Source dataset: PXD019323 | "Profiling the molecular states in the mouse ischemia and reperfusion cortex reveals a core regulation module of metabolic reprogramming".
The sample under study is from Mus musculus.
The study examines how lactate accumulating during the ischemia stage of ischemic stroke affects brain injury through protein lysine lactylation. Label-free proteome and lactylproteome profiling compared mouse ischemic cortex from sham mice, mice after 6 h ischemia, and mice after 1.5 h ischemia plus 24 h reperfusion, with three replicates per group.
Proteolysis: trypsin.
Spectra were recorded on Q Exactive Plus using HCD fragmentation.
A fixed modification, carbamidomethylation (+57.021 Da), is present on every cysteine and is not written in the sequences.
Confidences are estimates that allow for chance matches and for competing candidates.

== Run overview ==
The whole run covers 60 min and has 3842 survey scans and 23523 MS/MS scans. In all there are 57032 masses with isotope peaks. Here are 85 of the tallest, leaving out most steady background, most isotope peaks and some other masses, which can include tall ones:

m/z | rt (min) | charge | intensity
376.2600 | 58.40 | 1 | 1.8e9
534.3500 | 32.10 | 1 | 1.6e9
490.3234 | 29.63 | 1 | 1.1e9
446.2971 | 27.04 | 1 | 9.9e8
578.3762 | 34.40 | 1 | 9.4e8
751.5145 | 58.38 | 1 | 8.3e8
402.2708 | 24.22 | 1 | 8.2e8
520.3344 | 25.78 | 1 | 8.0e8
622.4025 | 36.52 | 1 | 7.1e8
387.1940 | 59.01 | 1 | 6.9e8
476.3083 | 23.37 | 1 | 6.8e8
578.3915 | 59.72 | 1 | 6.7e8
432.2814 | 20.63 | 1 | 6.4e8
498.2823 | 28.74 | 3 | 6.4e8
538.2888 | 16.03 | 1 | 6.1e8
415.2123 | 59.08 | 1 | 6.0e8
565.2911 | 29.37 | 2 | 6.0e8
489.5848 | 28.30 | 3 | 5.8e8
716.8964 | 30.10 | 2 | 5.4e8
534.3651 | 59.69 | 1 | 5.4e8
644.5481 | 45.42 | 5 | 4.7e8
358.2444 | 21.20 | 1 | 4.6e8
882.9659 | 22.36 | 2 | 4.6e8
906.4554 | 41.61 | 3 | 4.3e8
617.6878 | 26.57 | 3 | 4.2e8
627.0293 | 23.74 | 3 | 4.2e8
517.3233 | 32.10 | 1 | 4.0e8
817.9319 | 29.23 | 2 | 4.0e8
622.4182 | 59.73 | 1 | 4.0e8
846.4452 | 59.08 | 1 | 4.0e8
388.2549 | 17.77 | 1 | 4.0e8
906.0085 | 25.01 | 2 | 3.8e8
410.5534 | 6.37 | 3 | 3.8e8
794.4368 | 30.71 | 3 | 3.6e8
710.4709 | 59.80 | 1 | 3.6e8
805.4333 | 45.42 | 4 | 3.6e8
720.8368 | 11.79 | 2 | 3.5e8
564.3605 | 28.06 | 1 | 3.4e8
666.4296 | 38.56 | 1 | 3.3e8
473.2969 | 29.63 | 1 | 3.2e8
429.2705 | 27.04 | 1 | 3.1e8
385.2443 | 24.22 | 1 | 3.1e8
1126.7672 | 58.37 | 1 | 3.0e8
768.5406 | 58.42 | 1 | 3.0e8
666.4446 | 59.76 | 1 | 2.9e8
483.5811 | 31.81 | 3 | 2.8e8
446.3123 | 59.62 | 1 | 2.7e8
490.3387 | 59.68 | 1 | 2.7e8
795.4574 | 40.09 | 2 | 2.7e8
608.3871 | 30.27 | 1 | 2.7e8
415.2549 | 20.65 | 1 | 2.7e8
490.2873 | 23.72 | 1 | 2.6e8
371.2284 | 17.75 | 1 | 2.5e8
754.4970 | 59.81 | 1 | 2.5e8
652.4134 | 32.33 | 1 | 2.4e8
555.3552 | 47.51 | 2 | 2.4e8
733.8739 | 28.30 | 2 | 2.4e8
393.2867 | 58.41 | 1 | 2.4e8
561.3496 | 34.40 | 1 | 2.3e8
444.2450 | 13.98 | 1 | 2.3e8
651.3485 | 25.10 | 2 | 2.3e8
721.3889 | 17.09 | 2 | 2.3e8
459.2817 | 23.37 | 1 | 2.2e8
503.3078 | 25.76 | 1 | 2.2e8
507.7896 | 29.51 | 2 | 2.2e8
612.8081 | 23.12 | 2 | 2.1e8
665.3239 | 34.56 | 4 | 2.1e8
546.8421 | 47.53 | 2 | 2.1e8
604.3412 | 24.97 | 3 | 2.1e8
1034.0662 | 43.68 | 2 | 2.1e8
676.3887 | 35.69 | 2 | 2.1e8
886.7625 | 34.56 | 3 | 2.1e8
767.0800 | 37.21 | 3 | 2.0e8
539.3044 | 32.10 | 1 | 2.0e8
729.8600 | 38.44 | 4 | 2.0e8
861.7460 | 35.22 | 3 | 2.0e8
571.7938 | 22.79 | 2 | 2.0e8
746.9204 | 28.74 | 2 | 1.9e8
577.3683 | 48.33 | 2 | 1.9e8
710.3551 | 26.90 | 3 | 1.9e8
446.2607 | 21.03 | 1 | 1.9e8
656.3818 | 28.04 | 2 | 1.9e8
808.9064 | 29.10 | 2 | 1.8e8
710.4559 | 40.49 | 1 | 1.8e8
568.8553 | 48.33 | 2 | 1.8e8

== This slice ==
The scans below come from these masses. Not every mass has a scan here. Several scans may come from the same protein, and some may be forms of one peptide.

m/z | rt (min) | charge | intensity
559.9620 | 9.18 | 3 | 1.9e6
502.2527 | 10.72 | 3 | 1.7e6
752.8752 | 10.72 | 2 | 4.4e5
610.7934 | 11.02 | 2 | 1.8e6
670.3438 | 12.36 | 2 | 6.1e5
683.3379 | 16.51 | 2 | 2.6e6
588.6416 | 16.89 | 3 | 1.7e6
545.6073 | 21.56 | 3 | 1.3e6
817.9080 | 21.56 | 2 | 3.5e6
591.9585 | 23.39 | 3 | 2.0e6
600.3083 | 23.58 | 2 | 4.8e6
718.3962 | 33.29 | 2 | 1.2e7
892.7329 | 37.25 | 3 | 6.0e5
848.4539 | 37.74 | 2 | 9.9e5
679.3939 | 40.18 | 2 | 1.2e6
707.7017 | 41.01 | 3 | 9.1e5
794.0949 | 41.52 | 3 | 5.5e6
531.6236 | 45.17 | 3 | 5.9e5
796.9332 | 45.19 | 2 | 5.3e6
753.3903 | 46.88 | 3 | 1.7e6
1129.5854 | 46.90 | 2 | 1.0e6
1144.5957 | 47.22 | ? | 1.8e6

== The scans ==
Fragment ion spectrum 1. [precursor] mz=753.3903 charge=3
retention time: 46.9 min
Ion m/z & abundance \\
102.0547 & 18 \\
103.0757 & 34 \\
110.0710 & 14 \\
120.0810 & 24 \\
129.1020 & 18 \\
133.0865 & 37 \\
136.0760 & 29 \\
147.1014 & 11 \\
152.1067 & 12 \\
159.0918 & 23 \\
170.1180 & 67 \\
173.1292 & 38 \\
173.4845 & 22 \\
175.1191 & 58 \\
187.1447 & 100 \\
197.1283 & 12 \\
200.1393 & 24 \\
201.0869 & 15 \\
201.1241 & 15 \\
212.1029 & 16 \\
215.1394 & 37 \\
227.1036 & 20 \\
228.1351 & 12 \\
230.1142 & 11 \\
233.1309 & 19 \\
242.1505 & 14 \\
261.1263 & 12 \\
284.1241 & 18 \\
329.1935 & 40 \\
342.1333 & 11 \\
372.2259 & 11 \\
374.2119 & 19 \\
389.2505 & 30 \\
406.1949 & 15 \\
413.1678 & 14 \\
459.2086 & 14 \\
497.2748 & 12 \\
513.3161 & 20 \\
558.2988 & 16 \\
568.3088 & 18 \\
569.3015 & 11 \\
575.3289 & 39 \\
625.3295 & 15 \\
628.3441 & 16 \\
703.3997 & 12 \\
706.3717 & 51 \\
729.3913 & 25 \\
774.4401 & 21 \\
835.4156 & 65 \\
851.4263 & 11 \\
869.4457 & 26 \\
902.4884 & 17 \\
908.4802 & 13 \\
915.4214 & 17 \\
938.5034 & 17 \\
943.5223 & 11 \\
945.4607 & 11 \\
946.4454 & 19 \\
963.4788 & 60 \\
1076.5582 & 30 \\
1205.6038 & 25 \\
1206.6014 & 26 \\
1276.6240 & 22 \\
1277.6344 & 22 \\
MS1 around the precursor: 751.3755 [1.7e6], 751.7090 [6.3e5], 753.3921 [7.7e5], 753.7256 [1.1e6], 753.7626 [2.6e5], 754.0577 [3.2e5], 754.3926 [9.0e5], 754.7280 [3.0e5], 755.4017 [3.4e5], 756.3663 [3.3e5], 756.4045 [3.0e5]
Annotated peaks: 175.1191 y1 | 389.2505 y2 | 575.3289 y3 | 706.3717 y4 | 835.4156 y5 | 963.4788 y6 | 1076.5582 y7 | 1205.6038 y8 | 1276.6240 y9 | 215.1394 b2 | 869.4457 b10 | 372.2259 y2-NH3 | 558.2988 y3-NH3 | 945.4607 y6-H2O | 946.4454 y6-NH3 | 197.1283 b2-H2O | 497.2748 b6-H2O | 568.3088 b7-H2O | 625.3295 b8-H2O | 851.4263 b10-H2O | 187.1447 a2 | 201.0869 internal AE | 212.1029 internal GTA-H2O | 227.1036 internal PE | 230.1142 internal GTA | 242.1505 internal LQ | 284.1241 internal GPE | 102.0547 imm(E) | 159.0918 imm(W) | 1206.6014 y8 M+1 | 1277.6344 y9 M+1
Plausible peptides:
* TLGTAAAGPELAELQEMWK(+86.04)R, 90%
Source protein: Spectrin beta chain (Sptbn2, Q68FG2)

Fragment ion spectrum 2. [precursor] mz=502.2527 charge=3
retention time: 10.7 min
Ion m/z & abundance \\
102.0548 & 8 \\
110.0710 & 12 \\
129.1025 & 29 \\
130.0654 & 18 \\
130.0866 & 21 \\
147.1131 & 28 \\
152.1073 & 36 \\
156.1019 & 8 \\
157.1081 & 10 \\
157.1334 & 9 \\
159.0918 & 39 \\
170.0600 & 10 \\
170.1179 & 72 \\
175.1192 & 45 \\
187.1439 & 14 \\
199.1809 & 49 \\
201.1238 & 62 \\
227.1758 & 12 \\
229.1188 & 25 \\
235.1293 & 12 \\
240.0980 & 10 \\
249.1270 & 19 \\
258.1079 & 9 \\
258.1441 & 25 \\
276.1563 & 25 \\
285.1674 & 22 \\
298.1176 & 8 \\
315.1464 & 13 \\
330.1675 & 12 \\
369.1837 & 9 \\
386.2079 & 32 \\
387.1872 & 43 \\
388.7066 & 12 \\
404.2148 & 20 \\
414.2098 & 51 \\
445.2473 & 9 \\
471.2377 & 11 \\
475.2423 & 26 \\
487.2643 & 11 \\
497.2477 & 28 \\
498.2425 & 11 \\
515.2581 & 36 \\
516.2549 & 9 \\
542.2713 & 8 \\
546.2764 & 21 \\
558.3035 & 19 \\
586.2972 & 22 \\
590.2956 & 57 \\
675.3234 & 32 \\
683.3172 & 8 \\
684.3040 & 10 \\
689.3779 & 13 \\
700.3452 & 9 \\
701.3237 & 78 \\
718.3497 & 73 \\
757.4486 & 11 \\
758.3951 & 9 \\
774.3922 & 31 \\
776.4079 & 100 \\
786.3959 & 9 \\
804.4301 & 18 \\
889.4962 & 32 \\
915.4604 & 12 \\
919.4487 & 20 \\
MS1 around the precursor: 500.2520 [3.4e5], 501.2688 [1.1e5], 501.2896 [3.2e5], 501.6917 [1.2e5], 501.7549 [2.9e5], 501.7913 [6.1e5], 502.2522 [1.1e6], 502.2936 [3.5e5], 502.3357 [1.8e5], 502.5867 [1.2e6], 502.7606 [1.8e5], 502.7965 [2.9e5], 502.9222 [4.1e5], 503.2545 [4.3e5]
Annotated peaks: 147.1131 y1 | 276.1563 y2 | 404.2148 y3 | 590.2956 y4 | 804.4301 y5 | 919.4487 y6 | 546.2764 y8^2+ | 285.1674 b2 | 414.2098 b3 | 515.2581 b4 | 586.2972 b5 | 701.3237 b6 | 915.4604 b7 | 129.1025 y1-H2O | 130.0866 y1-NH3 | 258.1441 y2-H2O | 386.2079 y3-H2O | 387.1872 y3-NH3 | 497.2477 b4-H2O | 249.1270 b4-H2O^2+ | 683.3172 b6-H2O | 684.3040 b6-NH3 | 542.2713 b8-H2O^2+ | 487.2643 a4 | 558.3035 a5 | 240.0980 internal QE-H2O | 258.1079 internal QE | 315.1464 internal WQ | 330.1675 internal DK(+86.04) | 102.0548 imm(E) | 159.0918 imm(W)
Plausible peptides:
* RQETADK(+86.04)WQEK, 90%
Source protein: Spectrin beta chain (Sptbn2, Q68FG2)

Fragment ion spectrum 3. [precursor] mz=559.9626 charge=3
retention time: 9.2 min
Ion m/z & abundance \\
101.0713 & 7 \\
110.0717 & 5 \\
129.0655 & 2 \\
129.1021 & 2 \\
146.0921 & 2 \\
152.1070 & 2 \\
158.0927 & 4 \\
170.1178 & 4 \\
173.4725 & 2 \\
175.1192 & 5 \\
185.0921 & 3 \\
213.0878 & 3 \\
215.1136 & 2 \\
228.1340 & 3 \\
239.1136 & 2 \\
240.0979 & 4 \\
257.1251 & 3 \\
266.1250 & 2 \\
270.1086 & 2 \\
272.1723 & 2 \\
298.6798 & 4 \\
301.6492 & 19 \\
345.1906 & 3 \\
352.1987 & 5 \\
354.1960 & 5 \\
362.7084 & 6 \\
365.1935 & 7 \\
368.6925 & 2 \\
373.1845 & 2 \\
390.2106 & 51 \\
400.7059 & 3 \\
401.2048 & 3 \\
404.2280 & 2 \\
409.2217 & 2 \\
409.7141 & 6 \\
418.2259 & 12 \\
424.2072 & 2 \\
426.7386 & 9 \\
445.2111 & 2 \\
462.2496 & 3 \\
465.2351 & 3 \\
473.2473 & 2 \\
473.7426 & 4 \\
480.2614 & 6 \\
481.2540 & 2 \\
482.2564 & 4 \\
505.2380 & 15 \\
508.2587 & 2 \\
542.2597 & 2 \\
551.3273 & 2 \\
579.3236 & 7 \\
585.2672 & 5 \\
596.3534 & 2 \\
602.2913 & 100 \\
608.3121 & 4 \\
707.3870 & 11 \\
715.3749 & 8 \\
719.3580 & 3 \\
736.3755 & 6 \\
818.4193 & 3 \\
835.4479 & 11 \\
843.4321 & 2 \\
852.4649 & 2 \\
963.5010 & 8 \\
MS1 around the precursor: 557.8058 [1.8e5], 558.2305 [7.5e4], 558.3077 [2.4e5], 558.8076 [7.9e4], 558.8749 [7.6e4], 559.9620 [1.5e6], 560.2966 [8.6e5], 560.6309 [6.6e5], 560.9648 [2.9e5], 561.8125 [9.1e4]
Annotated peaks: 175.1192 y1 | 390.2106 y4 | 505.2380 y5 | 602.2913 y6 | 301.6492 y6^2+ | 715.3749 y7 | 843.4321 y8 | 228.1340 b2 | 365.1935 b3 | 579.3236 b4 | 707.3870 b5 | 354.1960 b5^2+ | 835.4479 b6 | 418.2259 b6^2+ | 963.5010 b7 | 482.2564 b7^2+ | 158.0927 y1-NH3 | 215.1136 y2-NH3 | 373.1845 y4-NH3 | 585.2672 y6-NH3 | 345.1906 b5-H2O^2+ | 818.4193 b6-NH3 | 409.2217 b6-H2O^2+ | 409.7141 b6-NH3^2+ | 473.2473 b7-H2O^2+ | 473.7426 b7-NH3^2+ | 551.3273 a4 | 185.0921 internal PD-CO | 213.0878 internal PD | 257.1251 internal QQ | 266.1250 internal QH | 270.1086 internal PDG | 352.1987 internal HK(+86.04) | 480.2614 internal QHK(+86.04) | 608.3121 internal QHK(+86.04)Q | 101.0713 imm(Q) | 110.0717 imm(H)
Plausible peptides:
* VQHK(+86.04)QQQLPDGTGR, 90%
Source protein: Spectrin beta chain (Sptbn2, Q68FG2)

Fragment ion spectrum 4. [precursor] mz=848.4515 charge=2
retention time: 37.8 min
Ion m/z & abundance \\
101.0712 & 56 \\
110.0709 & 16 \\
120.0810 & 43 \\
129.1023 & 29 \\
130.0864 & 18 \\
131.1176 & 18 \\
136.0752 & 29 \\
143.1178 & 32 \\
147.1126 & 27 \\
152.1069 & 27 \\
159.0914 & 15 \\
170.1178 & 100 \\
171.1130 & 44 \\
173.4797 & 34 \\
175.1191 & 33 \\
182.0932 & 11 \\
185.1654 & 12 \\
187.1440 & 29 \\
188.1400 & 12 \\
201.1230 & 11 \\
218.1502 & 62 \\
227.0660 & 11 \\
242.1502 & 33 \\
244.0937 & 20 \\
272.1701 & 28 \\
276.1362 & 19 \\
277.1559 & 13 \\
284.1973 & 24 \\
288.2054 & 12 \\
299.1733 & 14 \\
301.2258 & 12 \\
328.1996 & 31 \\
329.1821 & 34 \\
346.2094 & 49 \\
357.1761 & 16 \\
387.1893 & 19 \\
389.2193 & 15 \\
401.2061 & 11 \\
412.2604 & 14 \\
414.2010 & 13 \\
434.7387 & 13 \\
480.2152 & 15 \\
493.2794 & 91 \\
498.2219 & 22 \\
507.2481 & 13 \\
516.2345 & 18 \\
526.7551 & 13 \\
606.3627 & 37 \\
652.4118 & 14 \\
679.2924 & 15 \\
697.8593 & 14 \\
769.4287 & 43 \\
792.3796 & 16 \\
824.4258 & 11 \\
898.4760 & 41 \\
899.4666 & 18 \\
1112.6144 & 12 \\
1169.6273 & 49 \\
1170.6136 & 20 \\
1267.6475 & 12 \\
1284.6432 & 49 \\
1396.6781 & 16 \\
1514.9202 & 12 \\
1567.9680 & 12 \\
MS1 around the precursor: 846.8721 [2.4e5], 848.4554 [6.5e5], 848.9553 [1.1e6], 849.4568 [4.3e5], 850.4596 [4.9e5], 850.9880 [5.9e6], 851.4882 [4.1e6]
Annotated peaks: 147.1126 y1 | 218.1502 y2 | 346.2094 y3 | 493.2794 y4 | 606.3627 y5 | 769.4287 y6 | 898.4760 y7 | 1112.6144 y8 | 1169.6273 y9 | 1284.6432 y10 | 171.1130 b2 | 284.1973 b3 | 412.2604 b4 | 129.1023 y1-H2O | 130.0864 y1-NH3 | 201.1230 y2-NH3 | 328.1996 y3-H2O | 329.1821 y3-NH3 | 697.8593 y11-H2O^2+ | 143.1178 a2 | 242.1502 internal LQ | 244.0937 internal QD | 276.1362 internal FQ | 277.1559 internal YL | 299.1733 internal GLQ | 357.1761 internal LQD | 387.1893 internal DGK(+86.04) | 389.2193 internal LFQ | 401.2061 internal GK(+86.04)E | 414.2010 internal GLQD | 507.2481 internal K(+86.04)EY | 516.2345 internal DGK(+86.04)E | 101.0712 imm(Q) | 120.0810 imm(F) | 136.0752 imm(Y)
Plausible peptides:
* LGLQDGK(+86.04)EYLFQAK, 90%
Source protein: Spectrin beta chain (Sptbn2, Q68FG2)

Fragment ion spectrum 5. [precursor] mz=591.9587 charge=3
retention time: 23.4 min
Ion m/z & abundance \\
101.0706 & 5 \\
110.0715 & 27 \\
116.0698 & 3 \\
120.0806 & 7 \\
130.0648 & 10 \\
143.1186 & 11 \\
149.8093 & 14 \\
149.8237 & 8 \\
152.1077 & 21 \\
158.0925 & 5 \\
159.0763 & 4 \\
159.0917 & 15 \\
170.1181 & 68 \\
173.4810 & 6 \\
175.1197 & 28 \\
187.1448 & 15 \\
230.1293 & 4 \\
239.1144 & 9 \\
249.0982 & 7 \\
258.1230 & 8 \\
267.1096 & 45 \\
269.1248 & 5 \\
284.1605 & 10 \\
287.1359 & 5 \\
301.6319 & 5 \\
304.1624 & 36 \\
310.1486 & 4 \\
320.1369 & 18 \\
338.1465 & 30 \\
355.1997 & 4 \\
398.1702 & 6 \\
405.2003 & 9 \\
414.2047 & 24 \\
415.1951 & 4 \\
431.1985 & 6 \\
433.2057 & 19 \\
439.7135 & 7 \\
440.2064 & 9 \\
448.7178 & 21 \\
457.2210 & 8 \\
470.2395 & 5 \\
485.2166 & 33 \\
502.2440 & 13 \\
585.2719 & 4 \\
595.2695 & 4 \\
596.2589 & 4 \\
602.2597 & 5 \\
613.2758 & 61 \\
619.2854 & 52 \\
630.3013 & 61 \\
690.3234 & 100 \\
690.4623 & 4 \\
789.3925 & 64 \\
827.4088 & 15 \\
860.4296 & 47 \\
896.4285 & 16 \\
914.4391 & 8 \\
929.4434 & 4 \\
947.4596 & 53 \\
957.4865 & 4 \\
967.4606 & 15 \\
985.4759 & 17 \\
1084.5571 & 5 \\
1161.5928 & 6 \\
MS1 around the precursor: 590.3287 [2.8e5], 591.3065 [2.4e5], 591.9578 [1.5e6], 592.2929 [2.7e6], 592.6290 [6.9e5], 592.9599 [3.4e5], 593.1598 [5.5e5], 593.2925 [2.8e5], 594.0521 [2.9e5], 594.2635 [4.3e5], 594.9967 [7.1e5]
Annotated peaks: 175.1197 y1 | 304.1624 y2 | 433.2057 y3 | 619.2854 y4 | 310.1486 y4^2+ | 690.3234 y5 | 789.3925 y6 | 860.4296 y7 | 947.4596 y8 | 1161.5928 y9 | 267.1096 b2 | 338.1465 b3 | 485.2166 b4 | 613.2758 b5 | 827.4088 b6 | 414.2047 b6^2+ | 914.4391 b7 | 985.4759 b8 | 158.0925 y1-NH3 | 287.1359 y2-NH3 | 415.1951 y3-H2O | 602.2597 y4-NH3 | 301.6319 y4-NH3^2+ | 929.4434 y8-H2O | 249.0982 b2-H2O | 320.1369 b3-H2O | 595.2695 b5-H2O | 405.2003 b6-H2O^2+ | 896.4285 b7-H2O | 448.7178 b7-H2O^2+ | 967.4606 b8-H2O | 239.1144 a2 | 457.2210 a4 | 957.4865 a8 | 159.0763 internal SA | 230.1293 internal AW-CO | 258.1230 internal AW | 101.0706 imm(Q) | 110.0715 imm(H) | 120.0806 imm(F) | 159.0917 imm(W)
Plausible peptides:
* HEAFQK(+86.04)SAVAWEER, 90%
Source protein: Spectrin beta chain (Sptbn2, Q68FG2)

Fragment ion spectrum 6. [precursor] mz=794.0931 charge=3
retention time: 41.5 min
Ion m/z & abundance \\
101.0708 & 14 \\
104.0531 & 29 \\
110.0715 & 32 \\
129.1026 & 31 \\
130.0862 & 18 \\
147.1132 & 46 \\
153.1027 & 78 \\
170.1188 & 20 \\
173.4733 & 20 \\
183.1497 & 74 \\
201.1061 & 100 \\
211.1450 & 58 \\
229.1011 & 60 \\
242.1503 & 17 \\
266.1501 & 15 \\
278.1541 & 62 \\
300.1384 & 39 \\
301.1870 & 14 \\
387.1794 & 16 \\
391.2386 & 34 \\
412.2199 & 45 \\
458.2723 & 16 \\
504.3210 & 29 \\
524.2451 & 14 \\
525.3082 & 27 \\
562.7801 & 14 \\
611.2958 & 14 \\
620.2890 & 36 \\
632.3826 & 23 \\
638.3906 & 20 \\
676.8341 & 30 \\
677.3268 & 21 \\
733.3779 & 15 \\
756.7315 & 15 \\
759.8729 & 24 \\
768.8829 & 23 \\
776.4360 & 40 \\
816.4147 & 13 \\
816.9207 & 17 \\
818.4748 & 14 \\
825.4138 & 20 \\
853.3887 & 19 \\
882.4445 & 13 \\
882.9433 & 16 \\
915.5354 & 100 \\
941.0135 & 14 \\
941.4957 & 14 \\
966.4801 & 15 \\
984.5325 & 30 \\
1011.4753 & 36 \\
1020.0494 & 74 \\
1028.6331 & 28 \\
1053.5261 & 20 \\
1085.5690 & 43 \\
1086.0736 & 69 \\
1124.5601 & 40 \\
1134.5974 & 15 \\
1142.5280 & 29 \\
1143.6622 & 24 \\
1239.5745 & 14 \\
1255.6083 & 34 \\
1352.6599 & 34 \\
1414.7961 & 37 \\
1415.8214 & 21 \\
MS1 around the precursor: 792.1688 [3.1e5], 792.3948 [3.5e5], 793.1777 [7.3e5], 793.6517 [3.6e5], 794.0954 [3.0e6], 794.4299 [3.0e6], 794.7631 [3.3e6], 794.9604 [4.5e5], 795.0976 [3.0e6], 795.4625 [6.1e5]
Annotated peaks: 147.1132 y1 | 278.1541 y2 | 391.2386 y3 | 504.3210 y4 | 632.3826 y5 | 818.4748 y7 | 915.5354 y8 | 458.2723 y8^2+ | 1414.7961 y12 | 776.4360 y13^2+ | 941.0135 y16^2+ | 984.5325 y17^2+ | 1020.0494 y18^2+ | 1085.5690 y19^2+ | 211.1450 b2 | 966.4801 b9 | 1352.6599 b12 | 676.8341 b12^2+ | 733.3779 b13^2+ | 825.4138 b15^2+ | 129.1026 y1-H2O | 130.0862 y1-NH3 | 816.4147 b15-H2O^2+ | 183.1497 a2 | 201.1061 internal PM-CO | 229.1011 internal PM | 242.1503 internal QL | 300.1384 internal PMA | 412.2199 internal PSVQ | 524.2451 internal HGK(+86.04)D | 525.3082 internal PSVQL | 638.3906 internal PSVQLL | 101.0708 imm(Q) | 104.0531 imm(M) | 110.0715 imm(H) | 816.9207 b15-H2O^2+ M+1 | 1086.0736 y19^2+ M+1
Plausible peptides:
* LPMASSLEHGK(+86.04)DLPSVQLLMK, 80%
Source protein: Spectrin beta chain (Sptbn2, Q68FG2), if the peptide is right

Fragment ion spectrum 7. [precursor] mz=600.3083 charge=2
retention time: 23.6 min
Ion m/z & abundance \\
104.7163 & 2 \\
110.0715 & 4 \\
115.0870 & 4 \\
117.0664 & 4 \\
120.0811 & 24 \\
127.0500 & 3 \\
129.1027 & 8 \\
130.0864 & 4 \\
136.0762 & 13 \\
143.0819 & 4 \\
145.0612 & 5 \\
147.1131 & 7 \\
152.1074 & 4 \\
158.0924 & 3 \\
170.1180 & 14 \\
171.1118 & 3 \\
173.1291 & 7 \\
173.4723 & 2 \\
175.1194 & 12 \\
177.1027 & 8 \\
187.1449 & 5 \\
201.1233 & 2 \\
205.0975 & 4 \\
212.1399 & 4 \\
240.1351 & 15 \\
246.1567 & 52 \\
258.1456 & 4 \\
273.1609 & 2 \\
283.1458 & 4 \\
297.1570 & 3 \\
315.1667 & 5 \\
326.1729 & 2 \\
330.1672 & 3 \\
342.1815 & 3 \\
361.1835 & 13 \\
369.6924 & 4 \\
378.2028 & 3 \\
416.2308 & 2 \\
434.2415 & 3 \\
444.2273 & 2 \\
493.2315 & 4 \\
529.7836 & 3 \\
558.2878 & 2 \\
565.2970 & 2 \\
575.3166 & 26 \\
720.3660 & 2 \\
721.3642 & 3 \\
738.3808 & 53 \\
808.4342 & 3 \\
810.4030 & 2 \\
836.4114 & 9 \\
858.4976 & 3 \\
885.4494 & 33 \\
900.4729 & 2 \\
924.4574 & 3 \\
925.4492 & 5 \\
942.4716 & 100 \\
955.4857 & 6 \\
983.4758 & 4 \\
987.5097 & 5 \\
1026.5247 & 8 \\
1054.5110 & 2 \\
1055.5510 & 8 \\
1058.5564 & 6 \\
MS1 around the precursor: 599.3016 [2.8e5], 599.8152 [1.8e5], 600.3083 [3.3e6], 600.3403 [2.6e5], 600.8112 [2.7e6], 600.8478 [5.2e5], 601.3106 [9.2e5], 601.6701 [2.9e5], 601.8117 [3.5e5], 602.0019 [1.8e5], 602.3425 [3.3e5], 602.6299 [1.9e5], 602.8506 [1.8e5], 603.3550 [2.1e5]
Annotated peaks: 175.1194 y1 | 246.1567 y2 | 361.1835 y3 | 575.3166 y4 | 738.3808 y5 | 369.6924 y5^2+ | 885.4494 y6 | 942.4716 y7 | 1055.5510 y8 | 145.0612 b2 | 258.1456 b3 | 315.1667 b4 | 158.0924 y1-NH3 | 558.2878 y4-NH3 | 720.3660 y5-H2O | 924.4574 y7-H2O | 925.4492 y7-NH3 | 127.0500 b2-H2O | 240.1351 b3-H2O | 297.1570 b4-H2O | 444.2273 b5-H2O | 117.0664 a2 | 171.1118 internal LG | 173.1291 internal SL-CO | 177.1027 internal GF-CO | 201.1233 internal SL | 205.0975 internal GF | 330.1672 internal K(+86.04)D | 378.2028 internal YK(+86.04) | 493.2315 internal YK(+86.04)D | 120.0811 imm(F) | 136.0762 imm(Y)
Plausible peptides:
* GSLGFYK(+86.04)DAR, 90%
Source protein: Spectrin beta chain (Sptbn2, Q68FG2)

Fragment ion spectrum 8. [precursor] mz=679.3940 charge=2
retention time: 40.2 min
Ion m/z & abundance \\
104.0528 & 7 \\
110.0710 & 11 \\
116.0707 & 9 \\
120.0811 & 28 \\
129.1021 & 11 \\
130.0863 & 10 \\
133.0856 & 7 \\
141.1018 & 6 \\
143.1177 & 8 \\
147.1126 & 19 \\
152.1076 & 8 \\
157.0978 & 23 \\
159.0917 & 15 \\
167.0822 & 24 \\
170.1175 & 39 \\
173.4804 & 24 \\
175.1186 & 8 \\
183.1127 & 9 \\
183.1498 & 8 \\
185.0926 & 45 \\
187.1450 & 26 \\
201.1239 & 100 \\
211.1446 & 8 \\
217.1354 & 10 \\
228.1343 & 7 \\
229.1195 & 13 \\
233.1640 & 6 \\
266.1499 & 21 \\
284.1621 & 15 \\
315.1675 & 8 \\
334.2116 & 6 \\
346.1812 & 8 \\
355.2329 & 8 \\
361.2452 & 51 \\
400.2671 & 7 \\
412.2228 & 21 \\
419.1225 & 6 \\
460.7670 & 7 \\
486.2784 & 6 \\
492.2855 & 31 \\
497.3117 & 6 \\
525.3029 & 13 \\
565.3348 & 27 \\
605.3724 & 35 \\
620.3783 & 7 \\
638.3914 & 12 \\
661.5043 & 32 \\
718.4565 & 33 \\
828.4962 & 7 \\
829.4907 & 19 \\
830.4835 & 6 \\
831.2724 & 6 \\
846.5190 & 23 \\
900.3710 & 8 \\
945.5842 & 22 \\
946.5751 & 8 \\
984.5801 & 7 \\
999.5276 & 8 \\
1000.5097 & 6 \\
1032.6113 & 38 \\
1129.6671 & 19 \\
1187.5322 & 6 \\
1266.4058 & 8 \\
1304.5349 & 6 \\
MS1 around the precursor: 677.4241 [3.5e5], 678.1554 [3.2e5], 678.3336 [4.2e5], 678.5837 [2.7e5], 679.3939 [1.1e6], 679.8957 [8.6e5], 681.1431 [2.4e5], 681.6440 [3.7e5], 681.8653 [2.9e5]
Annotated peaks: 147.1126 y1 | 361.2452 y2 | 492.2855 y3 | 605.3724 y4 | 718.4565 y5 | 846.5190 y6 | 945.5842 y7 | 1032.6113 y8 | 1129.6671 y9 | 565.3348 y9^2+ | 229.1195 b2 | 129.1021 y1-H2O | 130.0863 y1-NH3 | 829.4907 y6-NH3 | 201.1239 a2 | 157.0978 internal PS-CO | 167.0822 internal PS-H2O | 183.1498 internal LP-CO | 185.0926 internal PS | 211.1446 internal LP | 228.1343 internal VQ | 266.1499 internal PSV-H2O | 284.1621 internal PSV | 315.1675 internal SVQ | 346.1812 internal MK(+86.04) | 355.2329 internal QLL | 412.2228 internal PSVQ | 486.2784 internal QLLM | 525.3029 internal PSVQL | 638.3914 internal PSVQLL | 104.0528 imm(M)
Plausible peptides:
* DLPSVQLLMK(+86.04)K, 90%
Source protein: Spectrin beta chain (Sptbn2, Q68FG2)

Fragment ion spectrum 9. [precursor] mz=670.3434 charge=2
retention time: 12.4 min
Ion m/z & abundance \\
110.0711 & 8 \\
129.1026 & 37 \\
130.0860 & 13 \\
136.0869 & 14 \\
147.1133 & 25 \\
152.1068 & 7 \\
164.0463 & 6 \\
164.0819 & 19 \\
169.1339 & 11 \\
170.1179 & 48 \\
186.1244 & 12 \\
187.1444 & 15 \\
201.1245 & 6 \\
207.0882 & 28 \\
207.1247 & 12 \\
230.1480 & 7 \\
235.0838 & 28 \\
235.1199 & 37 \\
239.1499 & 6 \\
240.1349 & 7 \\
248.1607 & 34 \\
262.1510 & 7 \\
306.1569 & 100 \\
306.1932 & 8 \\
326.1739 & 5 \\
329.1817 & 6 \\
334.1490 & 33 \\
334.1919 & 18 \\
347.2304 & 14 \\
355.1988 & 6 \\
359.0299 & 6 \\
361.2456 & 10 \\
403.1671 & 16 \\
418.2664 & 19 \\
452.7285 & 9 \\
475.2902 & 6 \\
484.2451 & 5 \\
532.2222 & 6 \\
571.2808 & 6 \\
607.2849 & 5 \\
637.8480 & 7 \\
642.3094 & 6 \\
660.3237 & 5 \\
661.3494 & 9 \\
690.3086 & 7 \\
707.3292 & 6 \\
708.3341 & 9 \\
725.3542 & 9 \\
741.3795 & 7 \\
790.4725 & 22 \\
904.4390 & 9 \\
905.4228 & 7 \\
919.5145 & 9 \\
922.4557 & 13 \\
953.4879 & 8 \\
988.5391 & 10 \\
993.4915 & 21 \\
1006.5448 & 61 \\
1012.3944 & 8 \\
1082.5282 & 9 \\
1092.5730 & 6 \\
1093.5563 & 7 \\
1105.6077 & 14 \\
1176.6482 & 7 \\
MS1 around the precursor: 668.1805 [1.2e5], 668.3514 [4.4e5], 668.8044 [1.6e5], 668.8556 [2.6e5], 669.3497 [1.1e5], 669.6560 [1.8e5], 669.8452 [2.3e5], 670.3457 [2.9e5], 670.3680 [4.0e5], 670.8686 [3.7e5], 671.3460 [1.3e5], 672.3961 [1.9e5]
Annotated peaks: 147.1133 y1 | 361.2456 y2 | 475.2902 y3 | 953.4879 y7 | 1082.5282 y8 | 129.1026 y1-H2O | 130.0860 y1-NH3 | 239.1499 b2-H2O | 240.1349 b2-NH3
Plausible peptides:
* KQEMEAFNK(+86.04)K as its M+1 isotope, 40%
Source protein: Spectrin beta chain (Sptbn2, Q68FG2), if the peptide is right

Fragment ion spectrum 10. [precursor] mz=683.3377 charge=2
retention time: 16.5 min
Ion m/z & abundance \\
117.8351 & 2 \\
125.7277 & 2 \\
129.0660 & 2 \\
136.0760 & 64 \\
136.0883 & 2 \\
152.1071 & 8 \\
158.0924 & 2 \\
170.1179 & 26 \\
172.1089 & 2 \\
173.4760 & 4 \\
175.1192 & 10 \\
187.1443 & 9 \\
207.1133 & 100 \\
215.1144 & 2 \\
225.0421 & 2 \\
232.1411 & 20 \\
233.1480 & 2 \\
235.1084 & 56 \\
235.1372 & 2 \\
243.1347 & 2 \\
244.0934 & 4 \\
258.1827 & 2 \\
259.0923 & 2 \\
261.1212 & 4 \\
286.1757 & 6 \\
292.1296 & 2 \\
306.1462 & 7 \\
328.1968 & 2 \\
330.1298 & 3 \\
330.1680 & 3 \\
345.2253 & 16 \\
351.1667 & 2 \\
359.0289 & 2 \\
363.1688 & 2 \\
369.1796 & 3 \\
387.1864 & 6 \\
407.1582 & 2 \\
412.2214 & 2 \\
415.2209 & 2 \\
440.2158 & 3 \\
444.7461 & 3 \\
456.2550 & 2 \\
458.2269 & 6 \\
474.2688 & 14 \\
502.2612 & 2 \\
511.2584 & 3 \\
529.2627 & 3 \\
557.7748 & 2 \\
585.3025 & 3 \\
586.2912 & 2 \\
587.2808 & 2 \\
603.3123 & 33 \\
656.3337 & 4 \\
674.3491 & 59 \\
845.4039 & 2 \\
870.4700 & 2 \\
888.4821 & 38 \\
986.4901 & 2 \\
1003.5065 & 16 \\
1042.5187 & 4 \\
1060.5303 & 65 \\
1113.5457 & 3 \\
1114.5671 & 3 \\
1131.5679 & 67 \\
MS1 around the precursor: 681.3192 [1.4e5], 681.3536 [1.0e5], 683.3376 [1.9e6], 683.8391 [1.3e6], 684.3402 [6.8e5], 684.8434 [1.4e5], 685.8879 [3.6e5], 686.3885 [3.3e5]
Annotated peaks: 175.1192 y1 | 232.1411 y2 | 345.2253 y3 | 474.2688 y4 | 603.3123 y5 | 674.3491 y6 | 888.4821 y7 | 444.7461 y7^2+ | 1003.5065 y8 | 502.2612 y8^2+ | 1060.5303 y9 | 1131.5679 y10 | 235.1084 b2 | 306.1462 b3 | 363.1688 b4 | 158.0924 y1-NH3 | 215.1144 y2-NH3 | 328.1968 y3-NH3 | 456.2550 y4-H2O | 585.3025 y5-H2O | 586.2912 y5-NH3 | 656.3337 y6-H2O | 870.4700 y7-H2O | 986.4901 y8-NH3 | 1042.5187 y9-H2O | 557.7748 y10-NH3^2+ | 587.2808 b11-H2O^2+ | 207.1133 a2 | 129.0660 internal AG | 243.1347 internal EI | 244.0934 internal AGD | 258.1827 internal K(+86.04)A-CO | 259.0923 internal EE | 286.1757 internal K(+86.04)A | 292.1296 internal YAG | 330.1298 internal AEE | 330.1680 internal DK(+86.04) | 387.1864 internal GDK(+86.04) | 407.1582 internal YAGD | 415.2209 internal K(+86.04)AE | 458.2269 internal AGDK(+86.04) | 136.0760 imm(Y)
Plausible peptides:
* AYAGDK(+86.04)AEEIGR, 90%
Source protein: Spectrin beta chain (Sptbn2, Q68FG2)

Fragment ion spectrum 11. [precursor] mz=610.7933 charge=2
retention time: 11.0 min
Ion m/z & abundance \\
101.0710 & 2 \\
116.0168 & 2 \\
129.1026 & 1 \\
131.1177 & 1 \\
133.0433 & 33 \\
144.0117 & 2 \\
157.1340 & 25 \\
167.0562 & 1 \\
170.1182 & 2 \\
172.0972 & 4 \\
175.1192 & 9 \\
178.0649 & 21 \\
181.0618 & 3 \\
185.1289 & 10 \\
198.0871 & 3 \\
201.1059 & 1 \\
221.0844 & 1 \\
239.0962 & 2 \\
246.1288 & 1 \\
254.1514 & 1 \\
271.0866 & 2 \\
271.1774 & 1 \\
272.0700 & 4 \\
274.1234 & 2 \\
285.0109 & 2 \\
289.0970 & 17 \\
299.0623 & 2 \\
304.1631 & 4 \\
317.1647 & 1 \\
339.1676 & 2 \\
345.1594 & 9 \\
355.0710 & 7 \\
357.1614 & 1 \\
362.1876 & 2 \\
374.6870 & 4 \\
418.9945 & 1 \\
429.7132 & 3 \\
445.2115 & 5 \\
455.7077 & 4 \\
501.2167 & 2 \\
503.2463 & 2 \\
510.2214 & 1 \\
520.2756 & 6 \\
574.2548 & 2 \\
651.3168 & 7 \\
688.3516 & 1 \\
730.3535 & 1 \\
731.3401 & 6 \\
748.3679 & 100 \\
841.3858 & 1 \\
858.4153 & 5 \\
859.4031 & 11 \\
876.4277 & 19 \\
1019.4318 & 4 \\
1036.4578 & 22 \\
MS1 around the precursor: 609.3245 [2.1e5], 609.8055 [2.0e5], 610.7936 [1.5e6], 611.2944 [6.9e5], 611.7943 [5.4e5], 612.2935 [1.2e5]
Annotated peaks: 175.1192 y1 | 304.1631 y2 | 651.3168 y4 | 748.3679 y5 | 374.6870 y5^2+ | 876.4277 y6 | 1036.4578 y7 | 185.1289 b2 | 345.1594 b3 | 730.3535 y5-H2O | 731.3401 y5-NH3 | 858.4153 y6-H2O | 859.4031 y6-NH3 | 429.7132 y6-H2O^2+ | 1019.4318 y7-NH3 | 510.2214 y7-NH3^2+ | 157.1340 a2 | 317.1647 a3 | 246.1288 internal LC-CO | 274.1234 internal LC | 289.0970 internal CQ | 445.2115 internal PM(+15.99)K(+72.02) | 574.2548 internal PM(+15.99)K(+72.02)E | 101.0710 imm(Q) | 133.0433 imm(C(cam))
Plausible peptides:
* ALCQPM(+15.99)K(+72.02)ER, 90%
Source protein: Spectrin beta chain (Sptbn2, Q68FG2)

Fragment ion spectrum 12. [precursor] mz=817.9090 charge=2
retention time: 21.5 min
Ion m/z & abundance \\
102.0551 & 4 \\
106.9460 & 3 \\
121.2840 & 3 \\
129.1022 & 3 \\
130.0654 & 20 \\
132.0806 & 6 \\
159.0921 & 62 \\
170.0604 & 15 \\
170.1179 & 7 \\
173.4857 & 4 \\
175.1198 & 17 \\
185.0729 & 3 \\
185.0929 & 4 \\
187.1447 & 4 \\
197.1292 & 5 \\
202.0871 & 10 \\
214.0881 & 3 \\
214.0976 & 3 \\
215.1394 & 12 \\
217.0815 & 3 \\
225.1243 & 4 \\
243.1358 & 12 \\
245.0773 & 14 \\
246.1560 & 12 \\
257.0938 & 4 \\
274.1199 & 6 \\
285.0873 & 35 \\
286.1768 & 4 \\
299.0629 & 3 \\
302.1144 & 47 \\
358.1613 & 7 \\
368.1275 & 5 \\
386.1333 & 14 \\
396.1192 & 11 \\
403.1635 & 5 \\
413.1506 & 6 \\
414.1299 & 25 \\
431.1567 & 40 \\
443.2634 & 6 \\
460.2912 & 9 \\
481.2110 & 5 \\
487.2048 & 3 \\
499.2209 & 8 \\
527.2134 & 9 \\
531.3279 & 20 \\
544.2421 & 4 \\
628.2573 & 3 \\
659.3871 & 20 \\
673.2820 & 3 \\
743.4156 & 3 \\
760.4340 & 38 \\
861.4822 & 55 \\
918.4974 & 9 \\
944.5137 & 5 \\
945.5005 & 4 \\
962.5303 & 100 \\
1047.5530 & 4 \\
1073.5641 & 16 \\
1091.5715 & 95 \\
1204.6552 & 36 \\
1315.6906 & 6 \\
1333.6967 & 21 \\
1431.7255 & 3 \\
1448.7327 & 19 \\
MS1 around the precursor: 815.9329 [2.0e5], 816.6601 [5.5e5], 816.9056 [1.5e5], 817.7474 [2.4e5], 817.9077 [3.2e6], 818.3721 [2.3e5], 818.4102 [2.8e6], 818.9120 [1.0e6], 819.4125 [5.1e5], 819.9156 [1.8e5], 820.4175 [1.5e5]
Annotated peaks: 175.1198 y1 | 246.1560 y2 | 460.2912 y3 | 531.3279 y4 | 659.3871 y5 | 760.4340 y6 | 861.4822 y7 | 962.5303 y8 | 1091.5715 y9 | 1204.6552 y10 | 1333.6967 y11 | 1448.7327 y12 | 302.1144 b2 | 431.1567 b3 | 544.2421 b4 | 673.2820 b5 | 443.2634 y3-NH3 | 743.4156 y6-NH3 | 944.5137 y8-H2O | 945.5005 y8-NH3 | 1073.5641 y9-H2O | 1315.6906 y11-H2O | 413.1506 b3-H2O | 274.1199 a2 | 403.1635 a3 | 215.1394 internal EL-CO | 217.0815 internal DE-CO | 225.1243 internal EL-H2O | 243.1358 internal EL | 245.0773 internal DE | 286.1768 internal AK(+86.04) | 358.1613 internal DEL | 487.2048 internal DELE | 102.0551 imm(E) | 159.0921 imm(W)
Plausible peptides:
* WDELETTTQAK(+86.04)AR, 90%
Source protein: Spectrin beta chain (Sptbn2, Q68FG2)

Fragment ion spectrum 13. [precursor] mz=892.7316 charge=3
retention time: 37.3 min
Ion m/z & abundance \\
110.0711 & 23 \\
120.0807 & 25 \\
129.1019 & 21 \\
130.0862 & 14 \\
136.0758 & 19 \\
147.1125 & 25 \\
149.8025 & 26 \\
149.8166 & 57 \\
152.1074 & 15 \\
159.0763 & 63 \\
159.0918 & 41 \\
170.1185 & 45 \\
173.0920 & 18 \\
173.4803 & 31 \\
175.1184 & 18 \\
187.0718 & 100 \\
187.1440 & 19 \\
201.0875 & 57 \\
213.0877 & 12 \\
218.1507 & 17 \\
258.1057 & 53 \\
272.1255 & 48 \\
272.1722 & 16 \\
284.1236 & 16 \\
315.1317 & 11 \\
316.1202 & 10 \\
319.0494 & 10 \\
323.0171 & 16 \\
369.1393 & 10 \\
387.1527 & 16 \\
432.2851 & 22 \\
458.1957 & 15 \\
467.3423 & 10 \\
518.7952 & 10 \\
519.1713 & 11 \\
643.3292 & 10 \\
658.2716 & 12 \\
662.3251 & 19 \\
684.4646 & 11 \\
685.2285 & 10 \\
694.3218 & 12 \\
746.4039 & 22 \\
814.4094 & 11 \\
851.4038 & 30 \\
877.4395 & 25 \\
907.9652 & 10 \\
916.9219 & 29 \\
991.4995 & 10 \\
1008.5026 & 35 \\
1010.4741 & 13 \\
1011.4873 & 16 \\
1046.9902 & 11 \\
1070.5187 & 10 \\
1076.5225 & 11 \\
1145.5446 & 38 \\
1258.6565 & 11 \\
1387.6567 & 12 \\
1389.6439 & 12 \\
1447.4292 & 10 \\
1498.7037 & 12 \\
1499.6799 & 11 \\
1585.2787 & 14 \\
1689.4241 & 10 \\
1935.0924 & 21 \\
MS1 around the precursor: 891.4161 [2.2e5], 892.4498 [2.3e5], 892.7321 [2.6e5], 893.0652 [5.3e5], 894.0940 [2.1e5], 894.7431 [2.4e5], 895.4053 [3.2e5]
Annotated peaks: 147.1125 y1 | 218.1507 y2 | 432.2851 y3 | 746.4039 y6 | 877.4395 y7 | 1008.5026 y8 | 1145.5446 y9 | 1387.6567 y11 | 851.4038 y14^2+ | 916.9219 y15^2+ | 187.0718 b2 | 258.1057 b3 | 387.1527 b4 | 458.1957 b5 | 658.2716 b7 | 129.1019 y1-H2O | 130.0862 y1-NH3 | 1498.7037 y12-NH3 | 369.1393 b4-H2O | 159.0763 a2 | 173.0920 internal AE-CO | 201.0875 internal AE | 272.1255 internal AAE | 315.1317 internal GEQ | 110.0711 imm(H) | 159.0918 imm(W)
Plausible peptides:
* DAAEAEAWMGEQELHMMGQEK(+86.04)AK, 90%
Source protein: Spectrin beta chain (Sptbn2, Q68FG2)

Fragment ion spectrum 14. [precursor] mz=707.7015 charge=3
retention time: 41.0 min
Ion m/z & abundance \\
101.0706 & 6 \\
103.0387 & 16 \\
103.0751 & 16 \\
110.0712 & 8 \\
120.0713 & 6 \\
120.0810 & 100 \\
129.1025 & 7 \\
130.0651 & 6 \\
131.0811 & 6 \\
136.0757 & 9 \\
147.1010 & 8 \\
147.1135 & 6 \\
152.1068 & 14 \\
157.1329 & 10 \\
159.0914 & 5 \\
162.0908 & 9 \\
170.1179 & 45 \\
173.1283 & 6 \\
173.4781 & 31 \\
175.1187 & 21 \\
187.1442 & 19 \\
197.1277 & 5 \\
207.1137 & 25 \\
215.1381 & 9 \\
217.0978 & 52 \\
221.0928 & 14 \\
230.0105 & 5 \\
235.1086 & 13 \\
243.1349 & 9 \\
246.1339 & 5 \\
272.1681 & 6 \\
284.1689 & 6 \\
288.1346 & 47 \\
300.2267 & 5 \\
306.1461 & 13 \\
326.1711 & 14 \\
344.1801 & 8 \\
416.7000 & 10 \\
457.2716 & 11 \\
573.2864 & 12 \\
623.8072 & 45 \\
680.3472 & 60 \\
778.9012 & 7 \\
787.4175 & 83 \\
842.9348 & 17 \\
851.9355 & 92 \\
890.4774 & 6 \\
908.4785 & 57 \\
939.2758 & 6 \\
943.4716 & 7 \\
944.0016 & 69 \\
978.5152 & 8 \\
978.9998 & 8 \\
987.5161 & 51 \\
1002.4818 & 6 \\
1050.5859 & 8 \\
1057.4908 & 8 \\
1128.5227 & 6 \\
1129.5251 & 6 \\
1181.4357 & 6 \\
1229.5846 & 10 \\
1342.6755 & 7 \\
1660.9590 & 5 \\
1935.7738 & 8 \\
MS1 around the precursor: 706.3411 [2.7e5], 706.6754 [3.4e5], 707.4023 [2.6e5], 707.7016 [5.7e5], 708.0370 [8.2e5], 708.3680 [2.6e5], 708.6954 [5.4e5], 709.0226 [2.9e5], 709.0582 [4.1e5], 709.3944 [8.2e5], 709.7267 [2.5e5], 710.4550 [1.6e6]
Annotated peaks: 175.1187 y1 | 416.7000 y6^2+ | 573.2864 y9^2+ | 623.8072 y10^2+ | 680.3472 y11^2+ | 787.4175 y12^2+ | 851.9355 y13^2+ | 908.4785 y14^2+ | 944.0016 y15^2+ | 987.5161 y16^2+ | 235.1086 b2 | 306.1461 b3 | 1057.4908 y8-NH3 | 1128.5227 y9-NH3 | 1229.5846 y10-NH3 | 1342.6755 y11-NH3 | 778.9012 y12-NH3^2+ | 842.9348 y13-H2O^2+ | 978.5152 y16-H2O^2+ | 978.9998 y16-NH3^2+ | 217.0978 b2-H2O | 288.1346 b3-H2O | 207.1137 a2 | 187.1442 internal LT-CO | 197.1277 internal LT-H2O | 215.1381 internal LT | 243.1349 internal LE | 326.1711 internal EK(+86.04)-H2O | 344.1801 internal EK(+86.04) | 120.0810 imm(F) | 1129.5251 y9-NH3 M+1
Plausible peptides:
* FSALEK(+86.04)LTALEERENER, 90%
Source protein: Spectrin beta chain (Sptbn2, Q68FG2)

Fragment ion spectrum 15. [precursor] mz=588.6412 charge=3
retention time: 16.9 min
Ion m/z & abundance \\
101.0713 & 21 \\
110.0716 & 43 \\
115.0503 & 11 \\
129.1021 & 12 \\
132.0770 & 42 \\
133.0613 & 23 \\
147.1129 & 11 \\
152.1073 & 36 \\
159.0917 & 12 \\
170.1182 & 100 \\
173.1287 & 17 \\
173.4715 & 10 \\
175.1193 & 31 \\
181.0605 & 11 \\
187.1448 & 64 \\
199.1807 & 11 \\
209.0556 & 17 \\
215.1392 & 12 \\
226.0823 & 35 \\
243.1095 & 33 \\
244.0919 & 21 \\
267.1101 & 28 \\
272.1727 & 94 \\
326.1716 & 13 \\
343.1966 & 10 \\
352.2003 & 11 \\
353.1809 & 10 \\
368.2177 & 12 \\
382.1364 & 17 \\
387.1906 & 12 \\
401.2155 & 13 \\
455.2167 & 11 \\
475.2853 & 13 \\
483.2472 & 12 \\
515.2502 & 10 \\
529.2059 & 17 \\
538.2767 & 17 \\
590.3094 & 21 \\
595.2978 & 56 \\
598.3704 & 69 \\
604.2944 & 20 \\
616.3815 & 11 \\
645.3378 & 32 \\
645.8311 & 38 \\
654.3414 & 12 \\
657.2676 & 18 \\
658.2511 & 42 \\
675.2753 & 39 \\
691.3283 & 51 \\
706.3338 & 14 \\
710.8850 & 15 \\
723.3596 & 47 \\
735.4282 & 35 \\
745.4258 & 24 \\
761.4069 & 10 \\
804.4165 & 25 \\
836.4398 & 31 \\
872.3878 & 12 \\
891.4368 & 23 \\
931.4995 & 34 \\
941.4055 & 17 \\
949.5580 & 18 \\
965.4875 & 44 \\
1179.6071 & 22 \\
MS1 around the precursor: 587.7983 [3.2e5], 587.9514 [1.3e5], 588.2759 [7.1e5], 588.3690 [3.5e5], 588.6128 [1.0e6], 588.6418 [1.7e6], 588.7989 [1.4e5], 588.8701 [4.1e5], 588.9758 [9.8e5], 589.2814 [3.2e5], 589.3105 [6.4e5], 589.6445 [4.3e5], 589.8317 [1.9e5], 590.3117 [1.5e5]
Annotated peaks: 175.1193 y1 | 272.1727 y2 | 401.2155 y3 | 538.2767 y4 | 595.2978 y5 | 723.3596 y6 | 836.4398 y7 | 965.4875 y8 | 483.2472 y8^2+ | 1179.6071 y9 | 590.3094 y9^2+ | 654.3414 y10^2+ | 710.8850 y11^2+ | 761.4069 y12^2+ | 243.1095 b2 | 706.3338 y6-NH3 | 353.1809 y6-H2O^2+ | 645.3378 y10-H2O^2+ | 645.8311 y10-NH3^2+ | 226.0823 b2-NH3 | 343.1966 internal QTL | 101.0713 imm(Q) | 110.0716 imm(H)
Plausible peptides:
* NQTLQK(+86.04)EIQGHEPR, 90%
Source protein: Spectrin beta chain (Sptbn2, Q68FG2)

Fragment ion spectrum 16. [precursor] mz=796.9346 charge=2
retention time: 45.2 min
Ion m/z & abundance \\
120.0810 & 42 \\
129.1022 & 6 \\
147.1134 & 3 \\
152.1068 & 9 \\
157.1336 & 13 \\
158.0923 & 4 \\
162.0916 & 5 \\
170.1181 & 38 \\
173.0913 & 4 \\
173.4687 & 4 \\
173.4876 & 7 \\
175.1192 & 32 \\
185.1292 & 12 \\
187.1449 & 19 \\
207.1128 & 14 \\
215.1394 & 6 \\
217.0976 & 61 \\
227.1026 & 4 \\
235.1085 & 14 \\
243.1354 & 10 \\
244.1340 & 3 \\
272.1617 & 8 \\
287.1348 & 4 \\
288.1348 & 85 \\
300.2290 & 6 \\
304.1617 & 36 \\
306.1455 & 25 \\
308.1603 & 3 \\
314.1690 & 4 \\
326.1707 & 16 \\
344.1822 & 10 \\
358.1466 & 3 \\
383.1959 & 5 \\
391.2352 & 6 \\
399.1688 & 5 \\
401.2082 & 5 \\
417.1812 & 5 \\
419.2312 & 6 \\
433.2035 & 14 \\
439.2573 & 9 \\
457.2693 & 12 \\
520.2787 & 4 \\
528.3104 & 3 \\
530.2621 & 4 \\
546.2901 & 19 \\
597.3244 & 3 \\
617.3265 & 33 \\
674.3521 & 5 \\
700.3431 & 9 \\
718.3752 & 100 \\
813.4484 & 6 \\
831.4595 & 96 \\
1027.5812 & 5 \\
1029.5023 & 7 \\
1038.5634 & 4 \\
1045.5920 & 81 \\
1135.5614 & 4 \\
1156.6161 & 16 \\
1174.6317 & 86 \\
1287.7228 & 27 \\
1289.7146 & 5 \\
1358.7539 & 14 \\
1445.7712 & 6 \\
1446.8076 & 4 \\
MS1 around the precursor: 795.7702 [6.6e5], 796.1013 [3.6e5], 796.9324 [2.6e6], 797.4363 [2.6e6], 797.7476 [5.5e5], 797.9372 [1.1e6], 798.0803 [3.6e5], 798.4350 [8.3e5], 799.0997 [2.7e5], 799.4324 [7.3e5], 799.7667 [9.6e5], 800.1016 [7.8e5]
Relative to scan 14, the neutral mass is about 528.23 Da lighter. Recurring here: that scan's b2, b3 and y1.
Annotated peaks: 175.1192 y1 | 304.1617 y2 | 433.2035 y3 | 546.2901 y4 | 617.3265 y5 | 718.3752 y6 | 831.4595 y7 | 1045.5920 y8 | 1174.6317 y9 | 1287.7228 y10 | 1358.7539 y11 | 235.1085 b2 | 306.1455 b3 | 419.2312 b4 | 158.0923 y1-NH3 | 287.1348 y2-NH3 | 813.4484 y7-H2O | 1027.5812 y8-H2O | 1156.6161 y9-H2O | 217.0976 b2-H2O | 288.1348 b3-H2O | 530.2621 b5-H2O | 207.1128 a2 | 391.2352 a4 | 157.1336 internal AL-CO | 173.0913 internal TA | 185.1292 internal AL | 187.1449 internal LT-CO | 215.1394 internal LT | 243.1354 internal LE | 272.1617 internal SAL | 314.1690 internal ALE | 326.1707 internal EK(+86.04)-H2O | 344.1822 internal EK(+86.04) | 439.2573 internal LEK(+86.04)-H2O | 457.2693 internal LEK(+86.04) | 120.0810 imm(F)
Plausible peptides:
* FSALEK(+86.04)LTALEER, 90%
Source protein: Spectrin beta chain (Sptbn2, Q68FG2)

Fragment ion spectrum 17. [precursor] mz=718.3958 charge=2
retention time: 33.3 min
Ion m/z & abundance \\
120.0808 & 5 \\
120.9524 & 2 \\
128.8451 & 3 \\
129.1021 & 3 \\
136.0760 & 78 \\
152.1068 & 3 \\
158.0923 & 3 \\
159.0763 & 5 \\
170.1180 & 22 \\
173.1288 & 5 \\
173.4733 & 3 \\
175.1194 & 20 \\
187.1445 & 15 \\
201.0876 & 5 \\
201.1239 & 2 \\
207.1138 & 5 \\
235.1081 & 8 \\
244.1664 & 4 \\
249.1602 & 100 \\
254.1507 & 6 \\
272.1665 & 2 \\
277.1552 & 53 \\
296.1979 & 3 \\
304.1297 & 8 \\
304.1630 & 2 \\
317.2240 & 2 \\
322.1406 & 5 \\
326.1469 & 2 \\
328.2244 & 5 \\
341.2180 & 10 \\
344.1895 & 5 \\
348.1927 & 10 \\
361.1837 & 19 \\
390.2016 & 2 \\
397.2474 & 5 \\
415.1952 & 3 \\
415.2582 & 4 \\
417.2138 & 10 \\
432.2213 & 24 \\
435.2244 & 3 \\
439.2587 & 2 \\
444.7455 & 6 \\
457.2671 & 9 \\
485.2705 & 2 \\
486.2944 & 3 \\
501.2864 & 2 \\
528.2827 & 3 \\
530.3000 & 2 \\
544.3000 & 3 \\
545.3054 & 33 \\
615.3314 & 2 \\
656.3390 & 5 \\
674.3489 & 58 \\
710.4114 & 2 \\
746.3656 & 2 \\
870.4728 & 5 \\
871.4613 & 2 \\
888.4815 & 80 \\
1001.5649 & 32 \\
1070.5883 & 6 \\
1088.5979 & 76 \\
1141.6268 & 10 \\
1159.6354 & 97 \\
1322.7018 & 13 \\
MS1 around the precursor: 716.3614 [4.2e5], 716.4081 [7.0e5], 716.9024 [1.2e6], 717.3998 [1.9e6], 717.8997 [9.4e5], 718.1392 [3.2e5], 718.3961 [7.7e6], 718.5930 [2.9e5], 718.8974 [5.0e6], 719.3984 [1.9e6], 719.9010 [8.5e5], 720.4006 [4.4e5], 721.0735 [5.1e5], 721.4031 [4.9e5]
Annotated peaks: 175.1194 y1 | 304.1630 y2 | 361.1837 y3 | 432.2213 y4 | 545.3054 y5 | 674.3489 y6 | 888.4815 y7 | 444.7455 y7^2+ | 1001.5649 y8 | 501.2864 y8^2+ | 1088.5979 y9 | 1159.6354 y10 | 1322.7018 y11 | 277.1552 b2 | 348.1927 b3 | 435.2244 b4 | 158.0923 y1-NH3 | 415.1952 y4-NH3 | 528.2827 y5-NH3 | 656.3390 y6-H2O | 870.4728 y7-H2O | 871.4613 y7-NH3 | 1070.5883 y9-H2O | 1141.6268 y10-H2O | 417.2138 b4-H2O | 530.3000 b5-H2O | 249.1602 a2 | 159.0763 internal AS | 173.1288 internal SL-CO | 201.1239 internal SL | 207.1138 internal YA-CO | 235.1081 internal YA | 304.1297 internal YAS-H2O | 322.1406 internal YAS | 328.2244 internal LK(+86.04) | 397.2474 internal SLK(+86.04)-H2O | 415.2582 internal SLK(+86.04) | 439.2587 internal LK(+86.04)E-H2O | 457.2671 internal LK(+86.04)E | 486.2944 internal ASLK(+86.04) | 544.3000 internal SLK(+86.04)E | 136.0760 imm(Y)
Plausible peptides:
* LYASLK(+86.04)ELAGER, 90%
Source protein: Spectrin beta chain (Sptbn2, Q68FG2)

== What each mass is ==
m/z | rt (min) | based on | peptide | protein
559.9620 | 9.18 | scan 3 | VQHK(+86.04)QQQLPDGTGR | Sptbn2
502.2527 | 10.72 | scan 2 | RQETADK(+86.04)WQEK | Sptbn2
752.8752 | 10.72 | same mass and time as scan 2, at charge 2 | RQETADK(+86.04)WQEK | Sptbn2
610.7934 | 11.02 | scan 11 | ALCQPM(+15.99)K(+72.02)ER | Sptbn2
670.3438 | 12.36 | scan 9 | KQEMEAFNK(+86.04)K as its M+1 isotope (only a guess) | Sptbn2, if the peptide is right
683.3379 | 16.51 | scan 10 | AYAGDK(+86.04)AEEIGR | Sptbn2
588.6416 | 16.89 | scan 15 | NQTLQK(+86.04)EIQGHEPR | Sptbn2
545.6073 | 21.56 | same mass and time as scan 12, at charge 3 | WDELETTTQAK(+86.04)AR | Sptbn2
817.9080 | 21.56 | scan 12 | WDELETTTQAK(+86.04)AR | Sptbn2
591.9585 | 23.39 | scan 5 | HEAFQK(+86.04)SAVAWEER | Sptbn2
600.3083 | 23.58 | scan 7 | GSLGFYK(+86.04)DAR | Sptbn2
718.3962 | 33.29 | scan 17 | LYASLK(+86.04)ELAGER | Sptbn2
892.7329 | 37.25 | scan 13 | DAAEAEAWMGEQELHMMGQEK(+86.04)AK | Sptbn2
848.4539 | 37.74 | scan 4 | LGLQDGK(+86.04)EYLFQAK | Sptbn2
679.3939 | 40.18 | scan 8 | DLPSVQLLMK(+86.04)K | Sptbn2
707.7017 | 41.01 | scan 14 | FSALEK(+86.04)LTALEERENER | Sptbn2
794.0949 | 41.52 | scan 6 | LPMASSLEHGK(+86.04)DLPSVQLLMK (uncertain) | Sptbn2, if the peptide is right
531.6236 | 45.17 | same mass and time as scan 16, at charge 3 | FSALEK(+86.04)LTALEER | Sptbn2
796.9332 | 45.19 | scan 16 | FSALEK(+86.04)LTALEER | Sptbn2
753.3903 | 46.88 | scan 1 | TLGTAAAGPELAELQEMWK(+86.04)R | Sptbn2
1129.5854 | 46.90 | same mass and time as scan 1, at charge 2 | TLGTAAAGPELAELQEMWK(+86.04)R | Sptbn2
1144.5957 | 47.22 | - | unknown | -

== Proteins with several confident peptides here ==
- Scans 1, 2, 3, 4, 5, 7, 8, 10, 11, 12, 13, 14, 15, 16 and 17: 15 peptides of Spectrin beta chain (Sptbn2, Q68FG2). These scans cover residues 1365-1377, 1472-1480, 1519-1543, 1553-1572, 1596-1618, 1675-1686, 1817-1830, 1869-1880, 1995-2005, 2055-2085, 2253-2262 and 2298-2311 of its 2388 residues. Scans 6 and 9 may belong here too.